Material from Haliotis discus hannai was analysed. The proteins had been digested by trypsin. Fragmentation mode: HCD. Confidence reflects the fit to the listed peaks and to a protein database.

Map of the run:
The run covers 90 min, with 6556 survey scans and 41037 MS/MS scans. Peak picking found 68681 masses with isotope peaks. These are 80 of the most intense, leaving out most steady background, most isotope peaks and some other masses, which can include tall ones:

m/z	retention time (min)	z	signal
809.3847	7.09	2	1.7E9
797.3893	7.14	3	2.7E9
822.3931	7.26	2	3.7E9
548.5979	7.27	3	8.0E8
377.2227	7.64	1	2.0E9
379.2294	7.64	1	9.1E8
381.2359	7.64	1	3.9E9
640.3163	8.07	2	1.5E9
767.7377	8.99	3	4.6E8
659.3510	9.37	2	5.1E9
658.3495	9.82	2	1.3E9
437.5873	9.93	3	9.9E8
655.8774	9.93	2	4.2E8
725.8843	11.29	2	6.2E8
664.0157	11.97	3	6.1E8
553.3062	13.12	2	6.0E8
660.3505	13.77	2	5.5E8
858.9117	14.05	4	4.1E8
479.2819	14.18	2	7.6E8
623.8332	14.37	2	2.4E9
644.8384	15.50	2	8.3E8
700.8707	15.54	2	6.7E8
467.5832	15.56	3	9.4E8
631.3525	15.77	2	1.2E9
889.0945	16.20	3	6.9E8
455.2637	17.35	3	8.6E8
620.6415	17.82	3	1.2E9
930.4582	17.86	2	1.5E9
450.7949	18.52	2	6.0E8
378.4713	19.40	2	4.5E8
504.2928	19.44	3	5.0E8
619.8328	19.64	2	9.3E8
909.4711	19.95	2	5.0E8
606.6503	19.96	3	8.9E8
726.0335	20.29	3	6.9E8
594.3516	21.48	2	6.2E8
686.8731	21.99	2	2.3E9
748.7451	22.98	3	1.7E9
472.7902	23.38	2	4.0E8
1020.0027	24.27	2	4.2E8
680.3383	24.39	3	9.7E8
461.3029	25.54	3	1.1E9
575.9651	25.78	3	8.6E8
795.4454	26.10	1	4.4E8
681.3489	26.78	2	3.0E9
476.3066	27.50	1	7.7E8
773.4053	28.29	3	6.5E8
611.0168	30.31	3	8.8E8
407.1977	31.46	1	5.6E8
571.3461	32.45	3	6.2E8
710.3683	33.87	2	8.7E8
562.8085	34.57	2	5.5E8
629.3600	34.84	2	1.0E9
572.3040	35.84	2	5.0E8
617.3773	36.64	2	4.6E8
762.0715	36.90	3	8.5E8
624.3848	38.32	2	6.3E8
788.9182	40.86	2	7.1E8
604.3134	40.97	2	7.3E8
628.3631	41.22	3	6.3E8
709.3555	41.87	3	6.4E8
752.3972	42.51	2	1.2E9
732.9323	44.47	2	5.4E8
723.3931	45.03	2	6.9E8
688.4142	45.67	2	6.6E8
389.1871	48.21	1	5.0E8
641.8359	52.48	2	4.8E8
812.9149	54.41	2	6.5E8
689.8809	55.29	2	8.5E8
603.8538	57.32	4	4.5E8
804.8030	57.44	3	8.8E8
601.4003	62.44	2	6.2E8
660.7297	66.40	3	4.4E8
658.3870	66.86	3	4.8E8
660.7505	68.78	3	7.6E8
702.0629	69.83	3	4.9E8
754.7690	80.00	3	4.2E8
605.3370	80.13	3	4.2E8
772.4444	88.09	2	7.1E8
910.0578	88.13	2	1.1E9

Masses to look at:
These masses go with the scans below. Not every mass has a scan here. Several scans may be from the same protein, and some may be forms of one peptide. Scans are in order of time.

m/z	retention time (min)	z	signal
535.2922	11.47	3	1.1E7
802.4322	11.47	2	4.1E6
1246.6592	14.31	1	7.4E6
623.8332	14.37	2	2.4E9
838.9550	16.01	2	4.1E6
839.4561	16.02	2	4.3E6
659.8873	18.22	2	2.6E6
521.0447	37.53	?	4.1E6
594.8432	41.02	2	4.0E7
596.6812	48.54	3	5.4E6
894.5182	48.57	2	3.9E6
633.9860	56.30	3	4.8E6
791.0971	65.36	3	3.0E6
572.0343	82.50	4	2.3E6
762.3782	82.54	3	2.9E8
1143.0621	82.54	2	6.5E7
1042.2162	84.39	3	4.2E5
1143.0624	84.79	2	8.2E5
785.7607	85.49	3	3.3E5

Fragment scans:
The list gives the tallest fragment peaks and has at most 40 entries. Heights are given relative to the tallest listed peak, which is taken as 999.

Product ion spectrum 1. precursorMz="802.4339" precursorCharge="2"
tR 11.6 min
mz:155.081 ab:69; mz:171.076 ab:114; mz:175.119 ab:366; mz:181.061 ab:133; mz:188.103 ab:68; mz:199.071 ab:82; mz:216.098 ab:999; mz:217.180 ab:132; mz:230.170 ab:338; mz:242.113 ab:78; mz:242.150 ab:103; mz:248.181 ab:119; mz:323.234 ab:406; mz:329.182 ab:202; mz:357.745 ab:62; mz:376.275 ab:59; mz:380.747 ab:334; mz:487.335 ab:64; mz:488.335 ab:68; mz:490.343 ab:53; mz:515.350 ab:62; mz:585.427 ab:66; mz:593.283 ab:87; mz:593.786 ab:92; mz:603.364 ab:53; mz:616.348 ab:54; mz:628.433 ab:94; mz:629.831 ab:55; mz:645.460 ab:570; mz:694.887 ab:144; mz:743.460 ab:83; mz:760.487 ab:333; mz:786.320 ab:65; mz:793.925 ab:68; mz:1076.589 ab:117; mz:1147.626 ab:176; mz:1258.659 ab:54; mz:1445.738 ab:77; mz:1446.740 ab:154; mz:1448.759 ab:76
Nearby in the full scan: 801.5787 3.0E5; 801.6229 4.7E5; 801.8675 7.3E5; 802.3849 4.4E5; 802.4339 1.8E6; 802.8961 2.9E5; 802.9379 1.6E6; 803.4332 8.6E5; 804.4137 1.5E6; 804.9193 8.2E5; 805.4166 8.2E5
Peaks accounted for: y1 = 175.119, y3 = 645.460, y4 = 760.487, y7 = 1076.589, y8 = 1147.626, y10^2 = 694.887, b2 = 216.098, b3 = 329.182, y2-NH3 = 515.350, y3-NH3 = 628.433, y4-NH3 = 743.460, y9-NH3 = 1258.659, y9-NH3^2 = 629.831, b2-NH3 = 199.071, a2 = 188.103, parent-NH3^2 = 793.925, int QL = 242.150, whole tag = 230.170
Matches:
1) SQLQASNDDLK(tmt)R: firm, 99%
Protein: Paramyosin (A0A286QYA2, Haliotis discus)

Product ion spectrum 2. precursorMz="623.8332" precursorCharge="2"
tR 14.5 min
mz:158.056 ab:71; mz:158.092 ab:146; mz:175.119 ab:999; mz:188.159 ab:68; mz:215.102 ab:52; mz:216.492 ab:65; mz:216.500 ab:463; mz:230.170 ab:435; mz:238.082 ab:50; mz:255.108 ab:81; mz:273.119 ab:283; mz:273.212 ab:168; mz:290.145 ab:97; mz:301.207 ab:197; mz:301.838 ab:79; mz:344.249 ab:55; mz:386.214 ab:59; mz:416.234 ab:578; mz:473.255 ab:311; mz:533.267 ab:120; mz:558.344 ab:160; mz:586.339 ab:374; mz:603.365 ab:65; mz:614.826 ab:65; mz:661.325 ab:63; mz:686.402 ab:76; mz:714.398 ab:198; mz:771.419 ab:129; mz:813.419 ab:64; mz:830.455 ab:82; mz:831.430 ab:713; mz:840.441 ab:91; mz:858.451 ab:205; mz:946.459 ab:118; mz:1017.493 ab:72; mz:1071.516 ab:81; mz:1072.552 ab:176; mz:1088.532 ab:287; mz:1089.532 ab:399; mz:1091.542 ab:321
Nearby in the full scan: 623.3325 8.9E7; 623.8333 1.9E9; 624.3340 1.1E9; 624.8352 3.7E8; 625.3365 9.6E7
Peaks accounted for: y1 = 175.119, y2 = 290.145, y5 = 533.267, y6 = 661.325, y8 = 831.430, y9 = 946.459, b1 = 301.207, b2 = 416.234, b3 = 473.255, b4 = 586.339, b5 = 714.398, b6 = 771.419, b7 = 858.451, b9 = 1072.552, y1-NH3 = 158.092, y2-NH3 = 273.119, y8-H2O = 813.419, b7-H2O = 840.441, a1 = 273.212, a4 = 558.344, a5 = 686.402, a7 = 830.455, parent-H2O^2 = 614.826, int VD = 215.102, whole tag = 230.170
Matches:
1) (tmt)-ADGLQGSVDR: firm, 99%
Protein: Paramyosin (A0A286QYA2, Haliotis discus)

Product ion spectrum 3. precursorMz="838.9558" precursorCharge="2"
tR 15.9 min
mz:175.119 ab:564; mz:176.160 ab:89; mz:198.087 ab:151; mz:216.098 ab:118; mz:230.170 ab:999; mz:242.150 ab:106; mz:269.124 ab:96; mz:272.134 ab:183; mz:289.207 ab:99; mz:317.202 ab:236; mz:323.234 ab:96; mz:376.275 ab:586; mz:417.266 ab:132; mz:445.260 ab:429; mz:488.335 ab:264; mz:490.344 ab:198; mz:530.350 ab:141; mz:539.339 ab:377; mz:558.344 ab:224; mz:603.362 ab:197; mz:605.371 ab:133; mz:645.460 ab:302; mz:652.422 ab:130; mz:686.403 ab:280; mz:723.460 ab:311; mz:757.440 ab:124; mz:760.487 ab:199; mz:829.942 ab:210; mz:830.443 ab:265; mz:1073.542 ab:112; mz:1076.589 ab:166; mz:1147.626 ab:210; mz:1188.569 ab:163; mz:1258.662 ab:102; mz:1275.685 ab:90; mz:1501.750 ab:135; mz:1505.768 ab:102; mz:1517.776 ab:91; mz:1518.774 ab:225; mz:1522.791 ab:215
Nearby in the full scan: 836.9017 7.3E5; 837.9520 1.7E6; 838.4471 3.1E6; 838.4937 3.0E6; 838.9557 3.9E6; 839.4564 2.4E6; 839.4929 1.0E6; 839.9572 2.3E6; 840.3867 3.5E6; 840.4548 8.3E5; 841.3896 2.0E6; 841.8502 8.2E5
Peaks accounted for: y1 = 376.275, b1 = 317.202, b2 = 445.260, b3 = 558.344, b4 = 686.403, b5 = 757.440, b8 = 1073.542, b9 = 1188.569, a1 = 289.207, a2 = 417.266, a3 = 530.350, parent-NH3^2 = 830.443, whole tag = 230.170
Matches:
1) (tmt)-SQLQASNDDLK(tmt): good, 90%
Protein: Paramyosin (A0A286QYA2, Haliotis discus)

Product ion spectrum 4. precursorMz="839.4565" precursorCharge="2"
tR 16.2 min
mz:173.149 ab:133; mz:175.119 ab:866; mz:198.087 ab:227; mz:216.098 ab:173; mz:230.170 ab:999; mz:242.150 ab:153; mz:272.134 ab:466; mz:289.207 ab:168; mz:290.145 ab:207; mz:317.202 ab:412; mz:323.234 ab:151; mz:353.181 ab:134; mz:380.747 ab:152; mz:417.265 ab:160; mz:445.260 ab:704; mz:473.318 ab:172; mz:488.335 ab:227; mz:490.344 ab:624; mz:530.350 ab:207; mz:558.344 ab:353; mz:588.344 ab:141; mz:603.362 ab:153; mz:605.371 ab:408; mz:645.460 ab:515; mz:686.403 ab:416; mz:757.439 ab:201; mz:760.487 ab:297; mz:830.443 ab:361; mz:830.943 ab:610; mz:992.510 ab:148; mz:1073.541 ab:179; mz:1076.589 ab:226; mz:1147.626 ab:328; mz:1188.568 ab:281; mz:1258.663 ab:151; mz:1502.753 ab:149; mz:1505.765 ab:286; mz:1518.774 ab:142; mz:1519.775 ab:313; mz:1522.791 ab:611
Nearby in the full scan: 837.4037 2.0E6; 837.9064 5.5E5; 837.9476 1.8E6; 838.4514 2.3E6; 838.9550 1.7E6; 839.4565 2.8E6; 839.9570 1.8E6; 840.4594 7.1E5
Peaks accounted for: no assignments
Matches: no peptide assigned

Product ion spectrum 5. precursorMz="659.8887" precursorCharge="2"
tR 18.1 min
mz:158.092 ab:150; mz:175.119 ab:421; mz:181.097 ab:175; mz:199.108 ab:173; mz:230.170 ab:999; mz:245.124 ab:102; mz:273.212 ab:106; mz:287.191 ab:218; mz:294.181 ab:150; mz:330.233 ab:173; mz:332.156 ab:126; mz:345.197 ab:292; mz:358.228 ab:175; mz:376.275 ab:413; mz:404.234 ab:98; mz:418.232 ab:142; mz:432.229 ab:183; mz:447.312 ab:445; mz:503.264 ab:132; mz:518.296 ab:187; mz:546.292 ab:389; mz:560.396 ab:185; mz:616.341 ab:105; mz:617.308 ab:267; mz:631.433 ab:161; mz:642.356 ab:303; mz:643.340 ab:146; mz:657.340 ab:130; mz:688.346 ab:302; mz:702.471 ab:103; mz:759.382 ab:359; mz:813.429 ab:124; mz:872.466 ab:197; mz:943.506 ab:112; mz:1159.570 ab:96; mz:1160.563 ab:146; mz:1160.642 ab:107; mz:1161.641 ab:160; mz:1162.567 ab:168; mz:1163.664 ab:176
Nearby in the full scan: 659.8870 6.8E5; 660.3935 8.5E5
Peaks accounted for: y1 = 376.275, y2 = 447.312, y3 = 560.396, y4 = 631.433, y5 = 702.471, b1 = 345.197, b2 = 432.229, b3 = 503.264, b4 = 617.308, b5 = 688.346, b6 = 759.382, b7 = 872.466, b8 = 943.506, a2 = 404.234, whole tag = 230.170
Matches:
1) (tmt)-DSANAALAK(tmt): firm, 99%
Protein: Paramyosin (A0A286QYA2, Haliotis discus)

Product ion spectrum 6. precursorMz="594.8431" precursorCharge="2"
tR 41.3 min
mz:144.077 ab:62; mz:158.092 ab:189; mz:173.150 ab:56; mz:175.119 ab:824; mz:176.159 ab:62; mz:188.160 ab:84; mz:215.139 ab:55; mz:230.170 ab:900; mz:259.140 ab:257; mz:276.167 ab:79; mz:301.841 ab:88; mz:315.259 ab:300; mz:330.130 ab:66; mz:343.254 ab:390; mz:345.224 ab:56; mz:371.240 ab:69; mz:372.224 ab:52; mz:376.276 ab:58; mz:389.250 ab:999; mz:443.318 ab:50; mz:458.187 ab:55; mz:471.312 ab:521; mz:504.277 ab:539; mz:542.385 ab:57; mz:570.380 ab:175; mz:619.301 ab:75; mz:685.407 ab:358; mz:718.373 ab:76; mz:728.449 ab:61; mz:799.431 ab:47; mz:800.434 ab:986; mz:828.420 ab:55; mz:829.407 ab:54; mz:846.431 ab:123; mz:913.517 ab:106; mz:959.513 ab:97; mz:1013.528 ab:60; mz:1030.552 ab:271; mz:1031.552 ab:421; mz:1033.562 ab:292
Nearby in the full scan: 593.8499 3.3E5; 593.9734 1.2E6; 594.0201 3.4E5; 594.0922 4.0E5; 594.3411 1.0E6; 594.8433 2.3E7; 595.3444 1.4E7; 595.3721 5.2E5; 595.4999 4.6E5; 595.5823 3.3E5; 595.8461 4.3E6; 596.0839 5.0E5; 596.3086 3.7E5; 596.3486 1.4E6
Peaks accounted for: y1 = 175.119, y2 = 276.167, y3 = 389.250, y4 = 504.277, y5 = 619.301, y6 = 718.373, y7 = 846.431, b1 = 343.254, b2 = 471.312, b3 = 570.380, b4 = 685.407, b5 = 800.434, b6 = 913.517, y1-NH3 = 158.092, y2-NH3 = 259.140, y3-H2O = 371.240, y3-NH3 = 372.224, y7-H2O = 828.420, y7-NH3 = 829.407, a1 = 315.259, a2 = 443.318, a3 = 542.385, int LT = 215.139, int VDD = 330.130, int QVDD = 458.187, whole tag = 230.170
Matches:
1) (tmt)-LQVDDLTR: firm, 99%
Protein: Paramyosin (A0A286QYA2, Haliotis discus)

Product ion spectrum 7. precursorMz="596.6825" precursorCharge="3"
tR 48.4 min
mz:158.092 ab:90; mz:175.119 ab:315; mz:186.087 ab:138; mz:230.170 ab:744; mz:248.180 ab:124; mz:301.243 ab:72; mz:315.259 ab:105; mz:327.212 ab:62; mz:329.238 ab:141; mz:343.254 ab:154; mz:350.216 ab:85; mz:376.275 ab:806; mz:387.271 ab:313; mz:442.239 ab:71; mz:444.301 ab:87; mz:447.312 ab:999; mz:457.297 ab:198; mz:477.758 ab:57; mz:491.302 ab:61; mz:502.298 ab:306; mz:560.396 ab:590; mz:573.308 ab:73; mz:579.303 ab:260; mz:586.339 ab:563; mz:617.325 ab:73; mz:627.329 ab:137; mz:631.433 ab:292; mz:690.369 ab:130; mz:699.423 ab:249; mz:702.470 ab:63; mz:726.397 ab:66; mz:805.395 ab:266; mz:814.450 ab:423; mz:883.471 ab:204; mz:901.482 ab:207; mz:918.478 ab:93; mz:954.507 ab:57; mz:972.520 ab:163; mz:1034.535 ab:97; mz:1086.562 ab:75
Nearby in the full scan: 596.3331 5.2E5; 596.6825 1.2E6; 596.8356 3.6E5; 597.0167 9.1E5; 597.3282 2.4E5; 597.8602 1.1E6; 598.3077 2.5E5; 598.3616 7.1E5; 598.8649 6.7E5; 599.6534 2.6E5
Against scan 5, this peptide measures about 469.26 Da heavier. The peaks in common include scan 5's y1, y2, y3, y4 and y5. Shifted by that mass: scan 5's b1 to 814.450 (b5 here), b2 to 901.482 (b6 here), b3 to 972.520 (b7 here), b4 to 1086.562 (b8 here).
Peaks accounted for: y1 = 376.275, y2 = 447.312, y3 = 560.396, y4 = 631.433, y5 = 702.470, b1 = 329.238, b2 = 457.297, b3 = 586.339, b4 = 699.423, b5 = 814.450, b6 = 901.482, b7 = 972.520, b8 = 1086.562, b6-H2O = 883.471, b7-H2O = 954.507, a1 = 301.243, int AN-CO = 158.092, int AN = 186.087, whole tag = 230.170
Matches:
1) (tmt)-VQELDSANAALAK(tmt): firm, 99%
Protein: Paramyosin (A0A286QYA2, Haliotis discus)

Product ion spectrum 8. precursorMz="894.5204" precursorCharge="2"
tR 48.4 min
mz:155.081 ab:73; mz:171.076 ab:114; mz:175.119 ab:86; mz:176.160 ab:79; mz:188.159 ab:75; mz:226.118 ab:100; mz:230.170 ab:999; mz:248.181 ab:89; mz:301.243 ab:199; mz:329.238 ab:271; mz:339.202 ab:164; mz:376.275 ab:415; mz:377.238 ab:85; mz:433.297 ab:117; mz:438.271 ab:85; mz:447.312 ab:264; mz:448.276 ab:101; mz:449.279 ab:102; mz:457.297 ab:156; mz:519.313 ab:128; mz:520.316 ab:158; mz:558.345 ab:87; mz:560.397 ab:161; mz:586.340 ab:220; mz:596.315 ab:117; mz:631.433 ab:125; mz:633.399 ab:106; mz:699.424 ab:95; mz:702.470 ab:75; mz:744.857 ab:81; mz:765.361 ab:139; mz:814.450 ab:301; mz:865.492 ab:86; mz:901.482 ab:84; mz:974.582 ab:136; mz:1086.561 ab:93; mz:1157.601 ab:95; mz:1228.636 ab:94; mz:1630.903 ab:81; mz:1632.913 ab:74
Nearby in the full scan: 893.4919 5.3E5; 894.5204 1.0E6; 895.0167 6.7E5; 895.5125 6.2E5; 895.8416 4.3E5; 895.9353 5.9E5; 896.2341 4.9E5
The same neutral mass as scan 7, in a different charge state and at about the same time. Shared peaks include scan 7's b5, b6, b8, y1, y2, y3, y4 and y5.
Peaks accounted for: y1 = 376.275, y2 = 447.312, y3 = 560.397, y4 = 631.433, y5 = 702.470, y8 = 974.582, b1 = 329.238, b2 = 457.297, b3 = 586.340, b4 = 699.424, b5 = 814.450, b6 = 901.482, b8 = 1086.561, b9 = 1157.601, b10 = 1228.636, a1 = 301.243, a3 = 558.345, whole tag = 230.170
Matches:
1) (tmt)-VQELDSANAALAK(tmt): firm, 99%
Protein: Paramyosin (A0A286QYA2, Haliotis discus)

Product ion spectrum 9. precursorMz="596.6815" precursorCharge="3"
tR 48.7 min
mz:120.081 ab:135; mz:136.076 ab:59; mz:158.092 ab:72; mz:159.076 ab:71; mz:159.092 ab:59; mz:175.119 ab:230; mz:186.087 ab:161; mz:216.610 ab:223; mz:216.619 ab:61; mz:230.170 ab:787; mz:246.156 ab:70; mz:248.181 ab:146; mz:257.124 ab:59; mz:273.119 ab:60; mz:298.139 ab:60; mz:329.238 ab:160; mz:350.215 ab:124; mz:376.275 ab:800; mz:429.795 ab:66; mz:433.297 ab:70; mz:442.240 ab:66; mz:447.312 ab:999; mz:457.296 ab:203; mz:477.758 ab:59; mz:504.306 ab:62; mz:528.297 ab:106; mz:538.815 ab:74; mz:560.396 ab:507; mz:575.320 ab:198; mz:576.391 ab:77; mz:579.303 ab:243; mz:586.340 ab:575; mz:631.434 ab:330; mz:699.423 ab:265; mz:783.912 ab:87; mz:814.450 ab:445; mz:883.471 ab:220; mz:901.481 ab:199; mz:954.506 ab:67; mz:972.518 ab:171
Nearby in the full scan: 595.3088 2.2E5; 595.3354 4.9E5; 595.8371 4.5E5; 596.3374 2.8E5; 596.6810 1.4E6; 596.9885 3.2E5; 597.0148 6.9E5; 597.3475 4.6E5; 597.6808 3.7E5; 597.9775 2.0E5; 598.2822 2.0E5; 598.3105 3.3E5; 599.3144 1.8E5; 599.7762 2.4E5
The same precursor as scan 7 and at about the same time. Recurring here: scan 7's b4, b5, b6, b7, y1, y2, y3 and y4.
Peaks accounted for: y1 = 376.275, y2 = 447.312, y3 = 560.396, y4 = 631.434, b1 = 329.238, b2 = 457.296, b3 = 586.340, b4 = 699.423, b5 = 814.450, b6 = 901.481, b7 = 972.518, b6-H2O = 883.471, b7-H2O = 954.506, int AN-CO = 158.092, int SA = 159.076, int AN = 186.087, int ANA = 257.124, int SAN = 273.119, whole tag = 230.170
Matches:
1) (tmt)-VQELDSANAALAK(tmt): firm, 99%
Protein: Paramyosin (A0A286QYA2, Haliotis discus)

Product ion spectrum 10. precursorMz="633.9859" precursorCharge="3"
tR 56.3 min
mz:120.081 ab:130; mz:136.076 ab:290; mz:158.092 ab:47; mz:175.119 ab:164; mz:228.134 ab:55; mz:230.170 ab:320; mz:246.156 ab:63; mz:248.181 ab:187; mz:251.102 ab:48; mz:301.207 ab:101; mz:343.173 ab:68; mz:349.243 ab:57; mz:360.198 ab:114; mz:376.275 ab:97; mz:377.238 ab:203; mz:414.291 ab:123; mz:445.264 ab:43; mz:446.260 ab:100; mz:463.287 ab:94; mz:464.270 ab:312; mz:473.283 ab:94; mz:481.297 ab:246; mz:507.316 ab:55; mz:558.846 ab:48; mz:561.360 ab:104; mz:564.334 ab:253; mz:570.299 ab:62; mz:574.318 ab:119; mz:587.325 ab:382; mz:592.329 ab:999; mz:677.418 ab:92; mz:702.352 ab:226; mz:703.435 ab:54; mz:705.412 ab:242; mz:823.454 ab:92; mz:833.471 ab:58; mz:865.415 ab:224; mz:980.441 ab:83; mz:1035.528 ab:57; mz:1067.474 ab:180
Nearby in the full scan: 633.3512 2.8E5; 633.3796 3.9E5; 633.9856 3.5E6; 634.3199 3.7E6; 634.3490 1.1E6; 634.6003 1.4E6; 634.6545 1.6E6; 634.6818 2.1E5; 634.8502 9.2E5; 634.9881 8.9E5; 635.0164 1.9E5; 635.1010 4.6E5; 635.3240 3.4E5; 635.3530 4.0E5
Peaks accounted for: y1 = 175.119, y2 = 246.156, y3 = 360.198, y4 = 473.283, y5 = 587.325, y6 = 702.352, y7 = 865.415, y8 = 980.441, y9 = 1067.474, b1 = 377.238, b2 = 464.270, b3 = 592.329, b4 = 705.412, b5 = 833.471, b7 = 1035.528, y1-NH3 = 158.092, y3-NH3 = 343.173, y5-NH3 = 570.299, b2-H2O = 446.260, b3-H2O = 574.318, a1 = 349.243, a3 = 564.334, a4 = 677.418, int NL = 228.134, imm F = 120.081, imm Y = 136.076, whole tag = 230.170
Matches:
1) (tmt)-FSQLQSDYDNLNAR: firm, 99%
Protein: Paramyosin (A0A286QYA2, Haliotis discus)

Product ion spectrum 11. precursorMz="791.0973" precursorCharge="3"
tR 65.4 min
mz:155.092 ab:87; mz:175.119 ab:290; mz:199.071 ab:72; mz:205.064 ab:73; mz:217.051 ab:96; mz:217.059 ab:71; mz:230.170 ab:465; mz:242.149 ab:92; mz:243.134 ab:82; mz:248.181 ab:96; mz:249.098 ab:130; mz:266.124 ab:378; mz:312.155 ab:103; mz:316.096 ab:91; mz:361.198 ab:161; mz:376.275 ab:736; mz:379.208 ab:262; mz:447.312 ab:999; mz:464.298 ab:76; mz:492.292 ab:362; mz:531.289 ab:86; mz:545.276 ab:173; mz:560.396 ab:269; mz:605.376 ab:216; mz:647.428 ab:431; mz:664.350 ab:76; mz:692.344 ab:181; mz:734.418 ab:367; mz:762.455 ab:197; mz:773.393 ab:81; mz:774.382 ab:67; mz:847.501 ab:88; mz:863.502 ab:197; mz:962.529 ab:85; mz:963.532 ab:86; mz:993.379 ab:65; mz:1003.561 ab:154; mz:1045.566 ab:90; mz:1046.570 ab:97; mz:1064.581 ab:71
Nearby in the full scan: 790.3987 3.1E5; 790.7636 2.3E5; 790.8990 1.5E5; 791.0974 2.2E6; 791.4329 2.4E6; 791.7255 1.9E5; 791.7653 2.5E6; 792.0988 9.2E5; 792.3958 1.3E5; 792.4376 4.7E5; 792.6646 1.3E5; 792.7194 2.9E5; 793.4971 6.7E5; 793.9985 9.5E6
Peaks accounted for: y1 = 376.275, y2 = 447.312, y3 = 560.396, y4 = 647.428, y5 = 762.455, y6 = 863.502, b2 = 266.124, b3 = 379.208, b4 = 492.292, b5 = 605.376, b6 = 734.418, b7 = 847.501, b8 = 962.529, y8-CH4SO = 1003.561, b2-NH3 = 249.098, b3-H2O = 361.198, b9-H2O = 1045.566, a4 = 464.298, int GM(ox) = 205.064, int QL = 242.149, int IE = 243.134, whole tag = 230.170, b8+i = 963.532, b9-H2O+i = 1046.570
Matches:
1) HQLIIEIDTLQGM(ox)TDSLAK(tmt): firm, 99%
Protein: Paramyosin (A0A286QYA2, Haliotis discus)

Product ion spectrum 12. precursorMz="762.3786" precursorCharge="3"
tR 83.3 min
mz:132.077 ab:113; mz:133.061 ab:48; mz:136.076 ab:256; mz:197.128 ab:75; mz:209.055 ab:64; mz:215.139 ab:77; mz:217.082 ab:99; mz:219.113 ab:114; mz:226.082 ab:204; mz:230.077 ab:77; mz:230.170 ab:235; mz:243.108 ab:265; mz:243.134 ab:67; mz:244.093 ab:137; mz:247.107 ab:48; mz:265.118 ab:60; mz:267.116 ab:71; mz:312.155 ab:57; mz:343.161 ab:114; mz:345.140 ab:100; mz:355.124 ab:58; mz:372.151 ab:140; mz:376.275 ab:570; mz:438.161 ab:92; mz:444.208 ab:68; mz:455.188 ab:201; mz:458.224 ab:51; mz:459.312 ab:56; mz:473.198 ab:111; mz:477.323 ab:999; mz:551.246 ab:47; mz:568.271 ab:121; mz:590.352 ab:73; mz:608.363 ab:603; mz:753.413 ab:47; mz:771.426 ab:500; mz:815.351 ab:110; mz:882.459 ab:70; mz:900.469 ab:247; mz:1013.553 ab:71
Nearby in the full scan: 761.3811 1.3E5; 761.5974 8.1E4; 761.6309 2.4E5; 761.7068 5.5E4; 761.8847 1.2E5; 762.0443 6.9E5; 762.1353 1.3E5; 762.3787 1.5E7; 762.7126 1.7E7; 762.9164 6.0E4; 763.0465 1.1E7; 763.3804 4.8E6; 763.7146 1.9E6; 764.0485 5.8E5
Peaks accounted for: y1 = 376.275, y2 = 477.323, y3 = 608.363, y4 = 771.426, y5 = 900.469, y6 = 1013.553, b2 = 243.108, b3 = 372.151, b4 = 473.198, b7 = 815.351, y2-H2O = 459.312, y3-H2O = 590.352, y4-H2O = 753.413, y5-H2O = 882.459, b2-NH3 = 226.082, b3-NH3 = 355.124, b4-H2O = 455.188, b5-H2O = 568.271, int TI-H2O = 197.128, int TI = 215.139, int TD = 217.082, int ND = 230.077, int LE = 243.134, int DQ = 244.093, int IND = 343.161, int TDQ = 345.140, int TIND = 444.208, int ETIN = 458.224, imm Y = 136.076, whole tag = 230.170
Matches:
1) NQETINDLTDQLEYMTK(tmt): firm, 99%
Protein: Paramyosin (A0A286QYA2, Haliotis discus)

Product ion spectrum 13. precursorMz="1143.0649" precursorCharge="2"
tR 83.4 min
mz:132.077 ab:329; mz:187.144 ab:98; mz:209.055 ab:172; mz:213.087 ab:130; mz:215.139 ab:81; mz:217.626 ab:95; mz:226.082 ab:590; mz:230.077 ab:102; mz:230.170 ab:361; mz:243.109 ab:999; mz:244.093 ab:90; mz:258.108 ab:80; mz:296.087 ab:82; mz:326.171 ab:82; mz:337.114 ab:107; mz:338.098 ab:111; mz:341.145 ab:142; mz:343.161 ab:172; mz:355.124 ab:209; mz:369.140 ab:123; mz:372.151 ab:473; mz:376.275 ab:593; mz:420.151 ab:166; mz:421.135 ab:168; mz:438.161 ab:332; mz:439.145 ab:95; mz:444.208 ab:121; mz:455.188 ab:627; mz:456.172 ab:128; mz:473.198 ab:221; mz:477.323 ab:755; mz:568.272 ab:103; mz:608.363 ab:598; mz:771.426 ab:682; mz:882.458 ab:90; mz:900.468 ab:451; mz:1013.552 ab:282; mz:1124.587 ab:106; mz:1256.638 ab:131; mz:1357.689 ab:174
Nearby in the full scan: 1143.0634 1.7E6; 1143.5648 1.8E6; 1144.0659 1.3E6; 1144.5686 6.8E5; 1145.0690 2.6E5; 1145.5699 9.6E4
The same neutral mass as scan 12, in a different charge state and at about the same time. Recurring here: scan 12's b3, b4, y1, y2, y3, y4, y5 and y6.
Peaks accounted for: y1 = 376.275, y2 = 477.323, y3 = 608.363, y4 = 771.426, y5 = 900.468, y6 = 1013.552, y8 = 1256.638, y9 = 1357.689, b2 = 243.109, b3 = 372.151, b4 = 473.198, y5-H2O = 882.458, y7-NH3 = 1124.587, b2-NH3 = 226.082, b3-NH3 = 355.124, b4-H2O = 455.188, b4-NH3 = 456.172, b5-H2O = 568.272, int TI-CO = 187.144, int TI = 215.139, int ND = 230.077, int DQ = 244.093, int QE = 258.108, int IND = 343.161, int TIND = 444.208, whole tag = 230.170
Matches:
1) NQETINDLTDQLEYMTK(tmt): firm, 99%
Protein: Paramyosin (A0A286QYA2, Haliotis discus)

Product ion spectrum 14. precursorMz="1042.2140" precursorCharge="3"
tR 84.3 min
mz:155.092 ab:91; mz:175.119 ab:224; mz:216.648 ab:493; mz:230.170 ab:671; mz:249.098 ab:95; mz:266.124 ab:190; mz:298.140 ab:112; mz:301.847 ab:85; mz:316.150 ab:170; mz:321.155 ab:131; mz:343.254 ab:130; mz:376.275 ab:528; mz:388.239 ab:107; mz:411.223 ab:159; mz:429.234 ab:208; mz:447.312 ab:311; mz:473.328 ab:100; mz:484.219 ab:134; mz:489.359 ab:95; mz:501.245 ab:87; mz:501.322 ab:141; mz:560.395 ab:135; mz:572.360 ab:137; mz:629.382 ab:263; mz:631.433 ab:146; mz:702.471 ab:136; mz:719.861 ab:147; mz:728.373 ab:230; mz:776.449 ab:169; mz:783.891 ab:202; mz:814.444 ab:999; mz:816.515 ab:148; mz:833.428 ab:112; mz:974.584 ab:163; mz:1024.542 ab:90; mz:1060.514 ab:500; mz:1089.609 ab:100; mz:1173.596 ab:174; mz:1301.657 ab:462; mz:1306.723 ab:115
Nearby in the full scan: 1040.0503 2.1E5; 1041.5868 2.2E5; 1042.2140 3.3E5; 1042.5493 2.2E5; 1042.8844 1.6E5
Relative to scan 8, the neutral mass is about 1336.59 Da heavier. Recurring here: scan 8's y1, y2, y3, y4, y5 and y8.
Peaks accounted for: y1 = 376.275, y2 = 447.312, y3 = 560.395, y4 = 631.433, y5 = 702.471, y6 = 816.515, y8 = 974.584, y9 = 1089.609, b1 = 343.254, b3 = 572.360, b7 = 1060.514, b8 = 1173.596, b9 = 1301.657, b10^2 = 719.861, b11^2 = 783.891, b12^2 = 833.428, y17-NH3^2 = 1024.542, int QH = 266.124, int LDS-H2O = 298.140, int LDS = 316.150, whole tag = 230.170
Matches:
1) (tmt)-LTQEN(-nh3)FDLQHQVQELDSANAALAK(tmt): fair, 70%
2) anything else: speculative, 30%
Protein: Paramyosin (A0A286QYA2, Haliotis discus), if the peptide is right

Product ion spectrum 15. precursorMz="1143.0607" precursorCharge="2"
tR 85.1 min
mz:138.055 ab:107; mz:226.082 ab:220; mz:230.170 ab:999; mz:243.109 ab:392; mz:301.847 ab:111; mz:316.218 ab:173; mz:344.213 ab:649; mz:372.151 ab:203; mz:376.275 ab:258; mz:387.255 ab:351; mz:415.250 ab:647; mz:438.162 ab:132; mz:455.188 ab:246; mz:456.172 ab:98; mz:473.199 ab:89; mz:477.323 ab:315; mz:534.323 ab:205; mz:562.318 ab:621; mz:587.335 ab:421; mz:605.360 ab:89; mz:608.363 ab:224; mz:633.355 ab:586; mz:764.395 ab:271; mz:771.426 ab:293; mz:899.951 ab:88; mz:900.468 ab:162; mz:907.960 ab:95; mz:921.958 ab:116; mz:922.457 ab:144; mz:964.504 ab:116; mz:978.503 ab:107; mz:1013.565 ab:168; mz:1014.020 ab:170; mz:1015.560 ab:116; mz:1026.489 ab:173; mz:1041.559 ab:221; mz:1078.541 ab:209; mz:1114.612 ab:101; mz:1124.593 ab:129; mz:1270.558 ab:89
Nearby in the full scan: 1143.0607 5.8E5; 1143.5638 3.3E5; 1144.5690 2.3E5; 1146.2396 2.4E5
The same neutral mass as scan 12, at another charge, but 2 min later. Recurring here: scan 12's b2, b3, b4, y1, y2, y3, y4 and y5.
Peaks accounted for: y1 = 376.275, y2 = 477.323, y3 = 608.363, y4 = 771.426, y5 = 900.468, b2 = 243.109, b3 = 372.151, b4 = 473.199, y7-NH3 = 1124.593, b2-NH3 = 226.082, b4-H2O = 455.188, b4-NH3 = 456.172, whole tag = 230.170
Matches:
1) NQETINDLTDQLEYMTK(tmt): firm, 99%
Protein: Paramyosin (A0A286QYA2, Haliotis discus)

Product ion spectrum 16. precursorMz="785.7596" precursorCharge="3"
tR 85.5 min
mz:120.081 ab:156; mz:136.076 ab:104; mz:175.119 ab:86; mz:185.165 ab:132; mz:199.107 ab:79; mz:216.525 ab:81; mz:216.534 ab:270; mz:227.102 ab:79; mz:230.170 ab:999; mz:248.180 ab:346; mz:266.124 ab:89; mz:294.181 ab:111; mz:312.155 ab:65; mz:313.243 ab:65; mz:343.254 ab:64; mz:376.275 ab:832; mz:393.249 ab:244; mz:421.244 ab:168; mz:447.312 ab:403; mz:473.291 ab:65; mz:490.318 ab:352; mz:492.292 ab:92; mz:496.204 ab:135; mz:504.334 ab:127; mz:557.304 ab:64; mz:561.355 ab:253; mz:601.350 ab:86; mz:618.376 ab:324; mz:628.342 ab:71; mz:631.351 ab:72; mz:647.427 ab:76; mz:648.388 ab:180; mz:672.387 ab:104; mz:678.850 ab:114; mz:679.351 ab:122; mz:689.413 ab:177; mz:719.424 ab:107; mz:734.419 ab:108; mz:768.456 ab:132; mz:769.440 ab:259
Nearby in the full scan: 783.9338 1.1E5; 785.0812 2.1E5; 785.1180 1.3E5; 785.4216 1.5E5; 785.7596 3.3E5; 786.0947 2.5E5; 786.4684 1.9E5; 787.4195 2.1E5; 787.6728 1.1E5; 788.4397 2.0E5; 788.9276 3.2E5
Relative to scan 11, the neutral mass is about 16.01 Da lighter. Shared peaks include that scan's b2, b4, b6, y1, y2 and y4.
Peaks accounted for: y1 = 376.275, y2 = 447.312, y4 = 647.427, b2 = 266.124, b4 = 492.292, b6 = 734.419, whole tag = 230.170
Matches:
1) HQLIIEIDTLQGMTDSLAK(tmt): fair, 65%
2) anything else: speculative, 35%
Protein: Paramyosin (A0A286QYA2, Haliotis discus), if the peptide is right

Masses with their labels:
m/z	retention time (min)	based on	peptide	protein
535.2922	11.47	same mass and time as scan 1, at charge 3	SQLQASNDDLK(tmt)R	Paramyosin (A0A286QYA2)
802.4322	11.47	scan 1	SQLQASNDDLK(tmt)R	Paramyosin (A0A286QYA2)
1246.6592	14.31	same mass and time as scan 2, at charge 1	(tmt)-ADGLQGSVDR	Paramyosin (A0A286QYA2)
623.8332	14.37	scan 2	(tmt)-ADGLQGSVDR	Paramyosin (A0A286QYA2)
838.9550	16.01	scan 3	(tmt)-SQLQASNDDLK(tmt)	Paramyosin (A0A286QYA2)
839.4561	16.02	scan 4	not assigned	-
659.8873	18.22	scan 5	(tmt)-DSANAALAK(tmt)	Paramyosin (A0A286QYA2)
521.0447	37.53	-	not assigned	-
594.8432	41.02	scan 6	(tmt)-LQVDDLTR	Paramyosin (A0A286QYA2)
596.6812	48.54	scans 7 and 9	(tmt)-VQELDSANAALAK(tmt)	Paramyosin (A0A286QYA2)
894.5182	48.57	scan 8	(tmt)-VQELDSANAALAK(tmt)	Paramyosin (A0A286QYA2)
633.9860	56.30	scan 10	(tmt)-FSQLQSDYDNLNAR	Paramyosin (A0A286QYA2)
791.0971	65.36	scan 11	HQLIIEIDTLQGM(ox)TDSLAK(tmt)	Paramyosin (A0A286QYA2)
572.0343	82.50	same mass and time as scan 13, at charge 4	NQETINDLTDQLEYMTK(tmt)	Paramyosin (A0A286QYA2)
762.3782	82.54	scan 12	NQETINDLTDQLEYMTK(tmt)	Paramyosin (A0A286QYA2)
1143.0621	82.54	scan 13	NQETINDLTDQLEYMTK(tmt)	Paramyosin (A0A286QYA2)
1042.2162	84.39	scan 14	(tmt)-LTQEN(-nh3)FDLQHQVQELDSANAALAK(tmt) (uncertain)	Paramyosin (A0A286QYA2), if the peptide is right
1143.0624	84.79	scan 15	NQETINDLTDQLEYMTK(tmt)	Paramyosin (A0A286QYA2)
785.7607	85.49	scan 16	HQLIIEIDTLQGMTDSLAK(tmt) (uncertain)	Paramyosin (A0A286QYA2), if the peptide is right

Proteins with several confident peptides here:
- Scans 1, 2, 3, 5, 6, 7, 8, 9, 10, 11, 12, 13 and 15: 9 peptides of Paramyosin (A0A286QYA2, Haliotis discus). These scans cover residues 118-134, 144-162, 171-180, 183-190, 213-225, 228-239 and 255-268 of its 860 residues. Scans 14 and 16 may belong here too.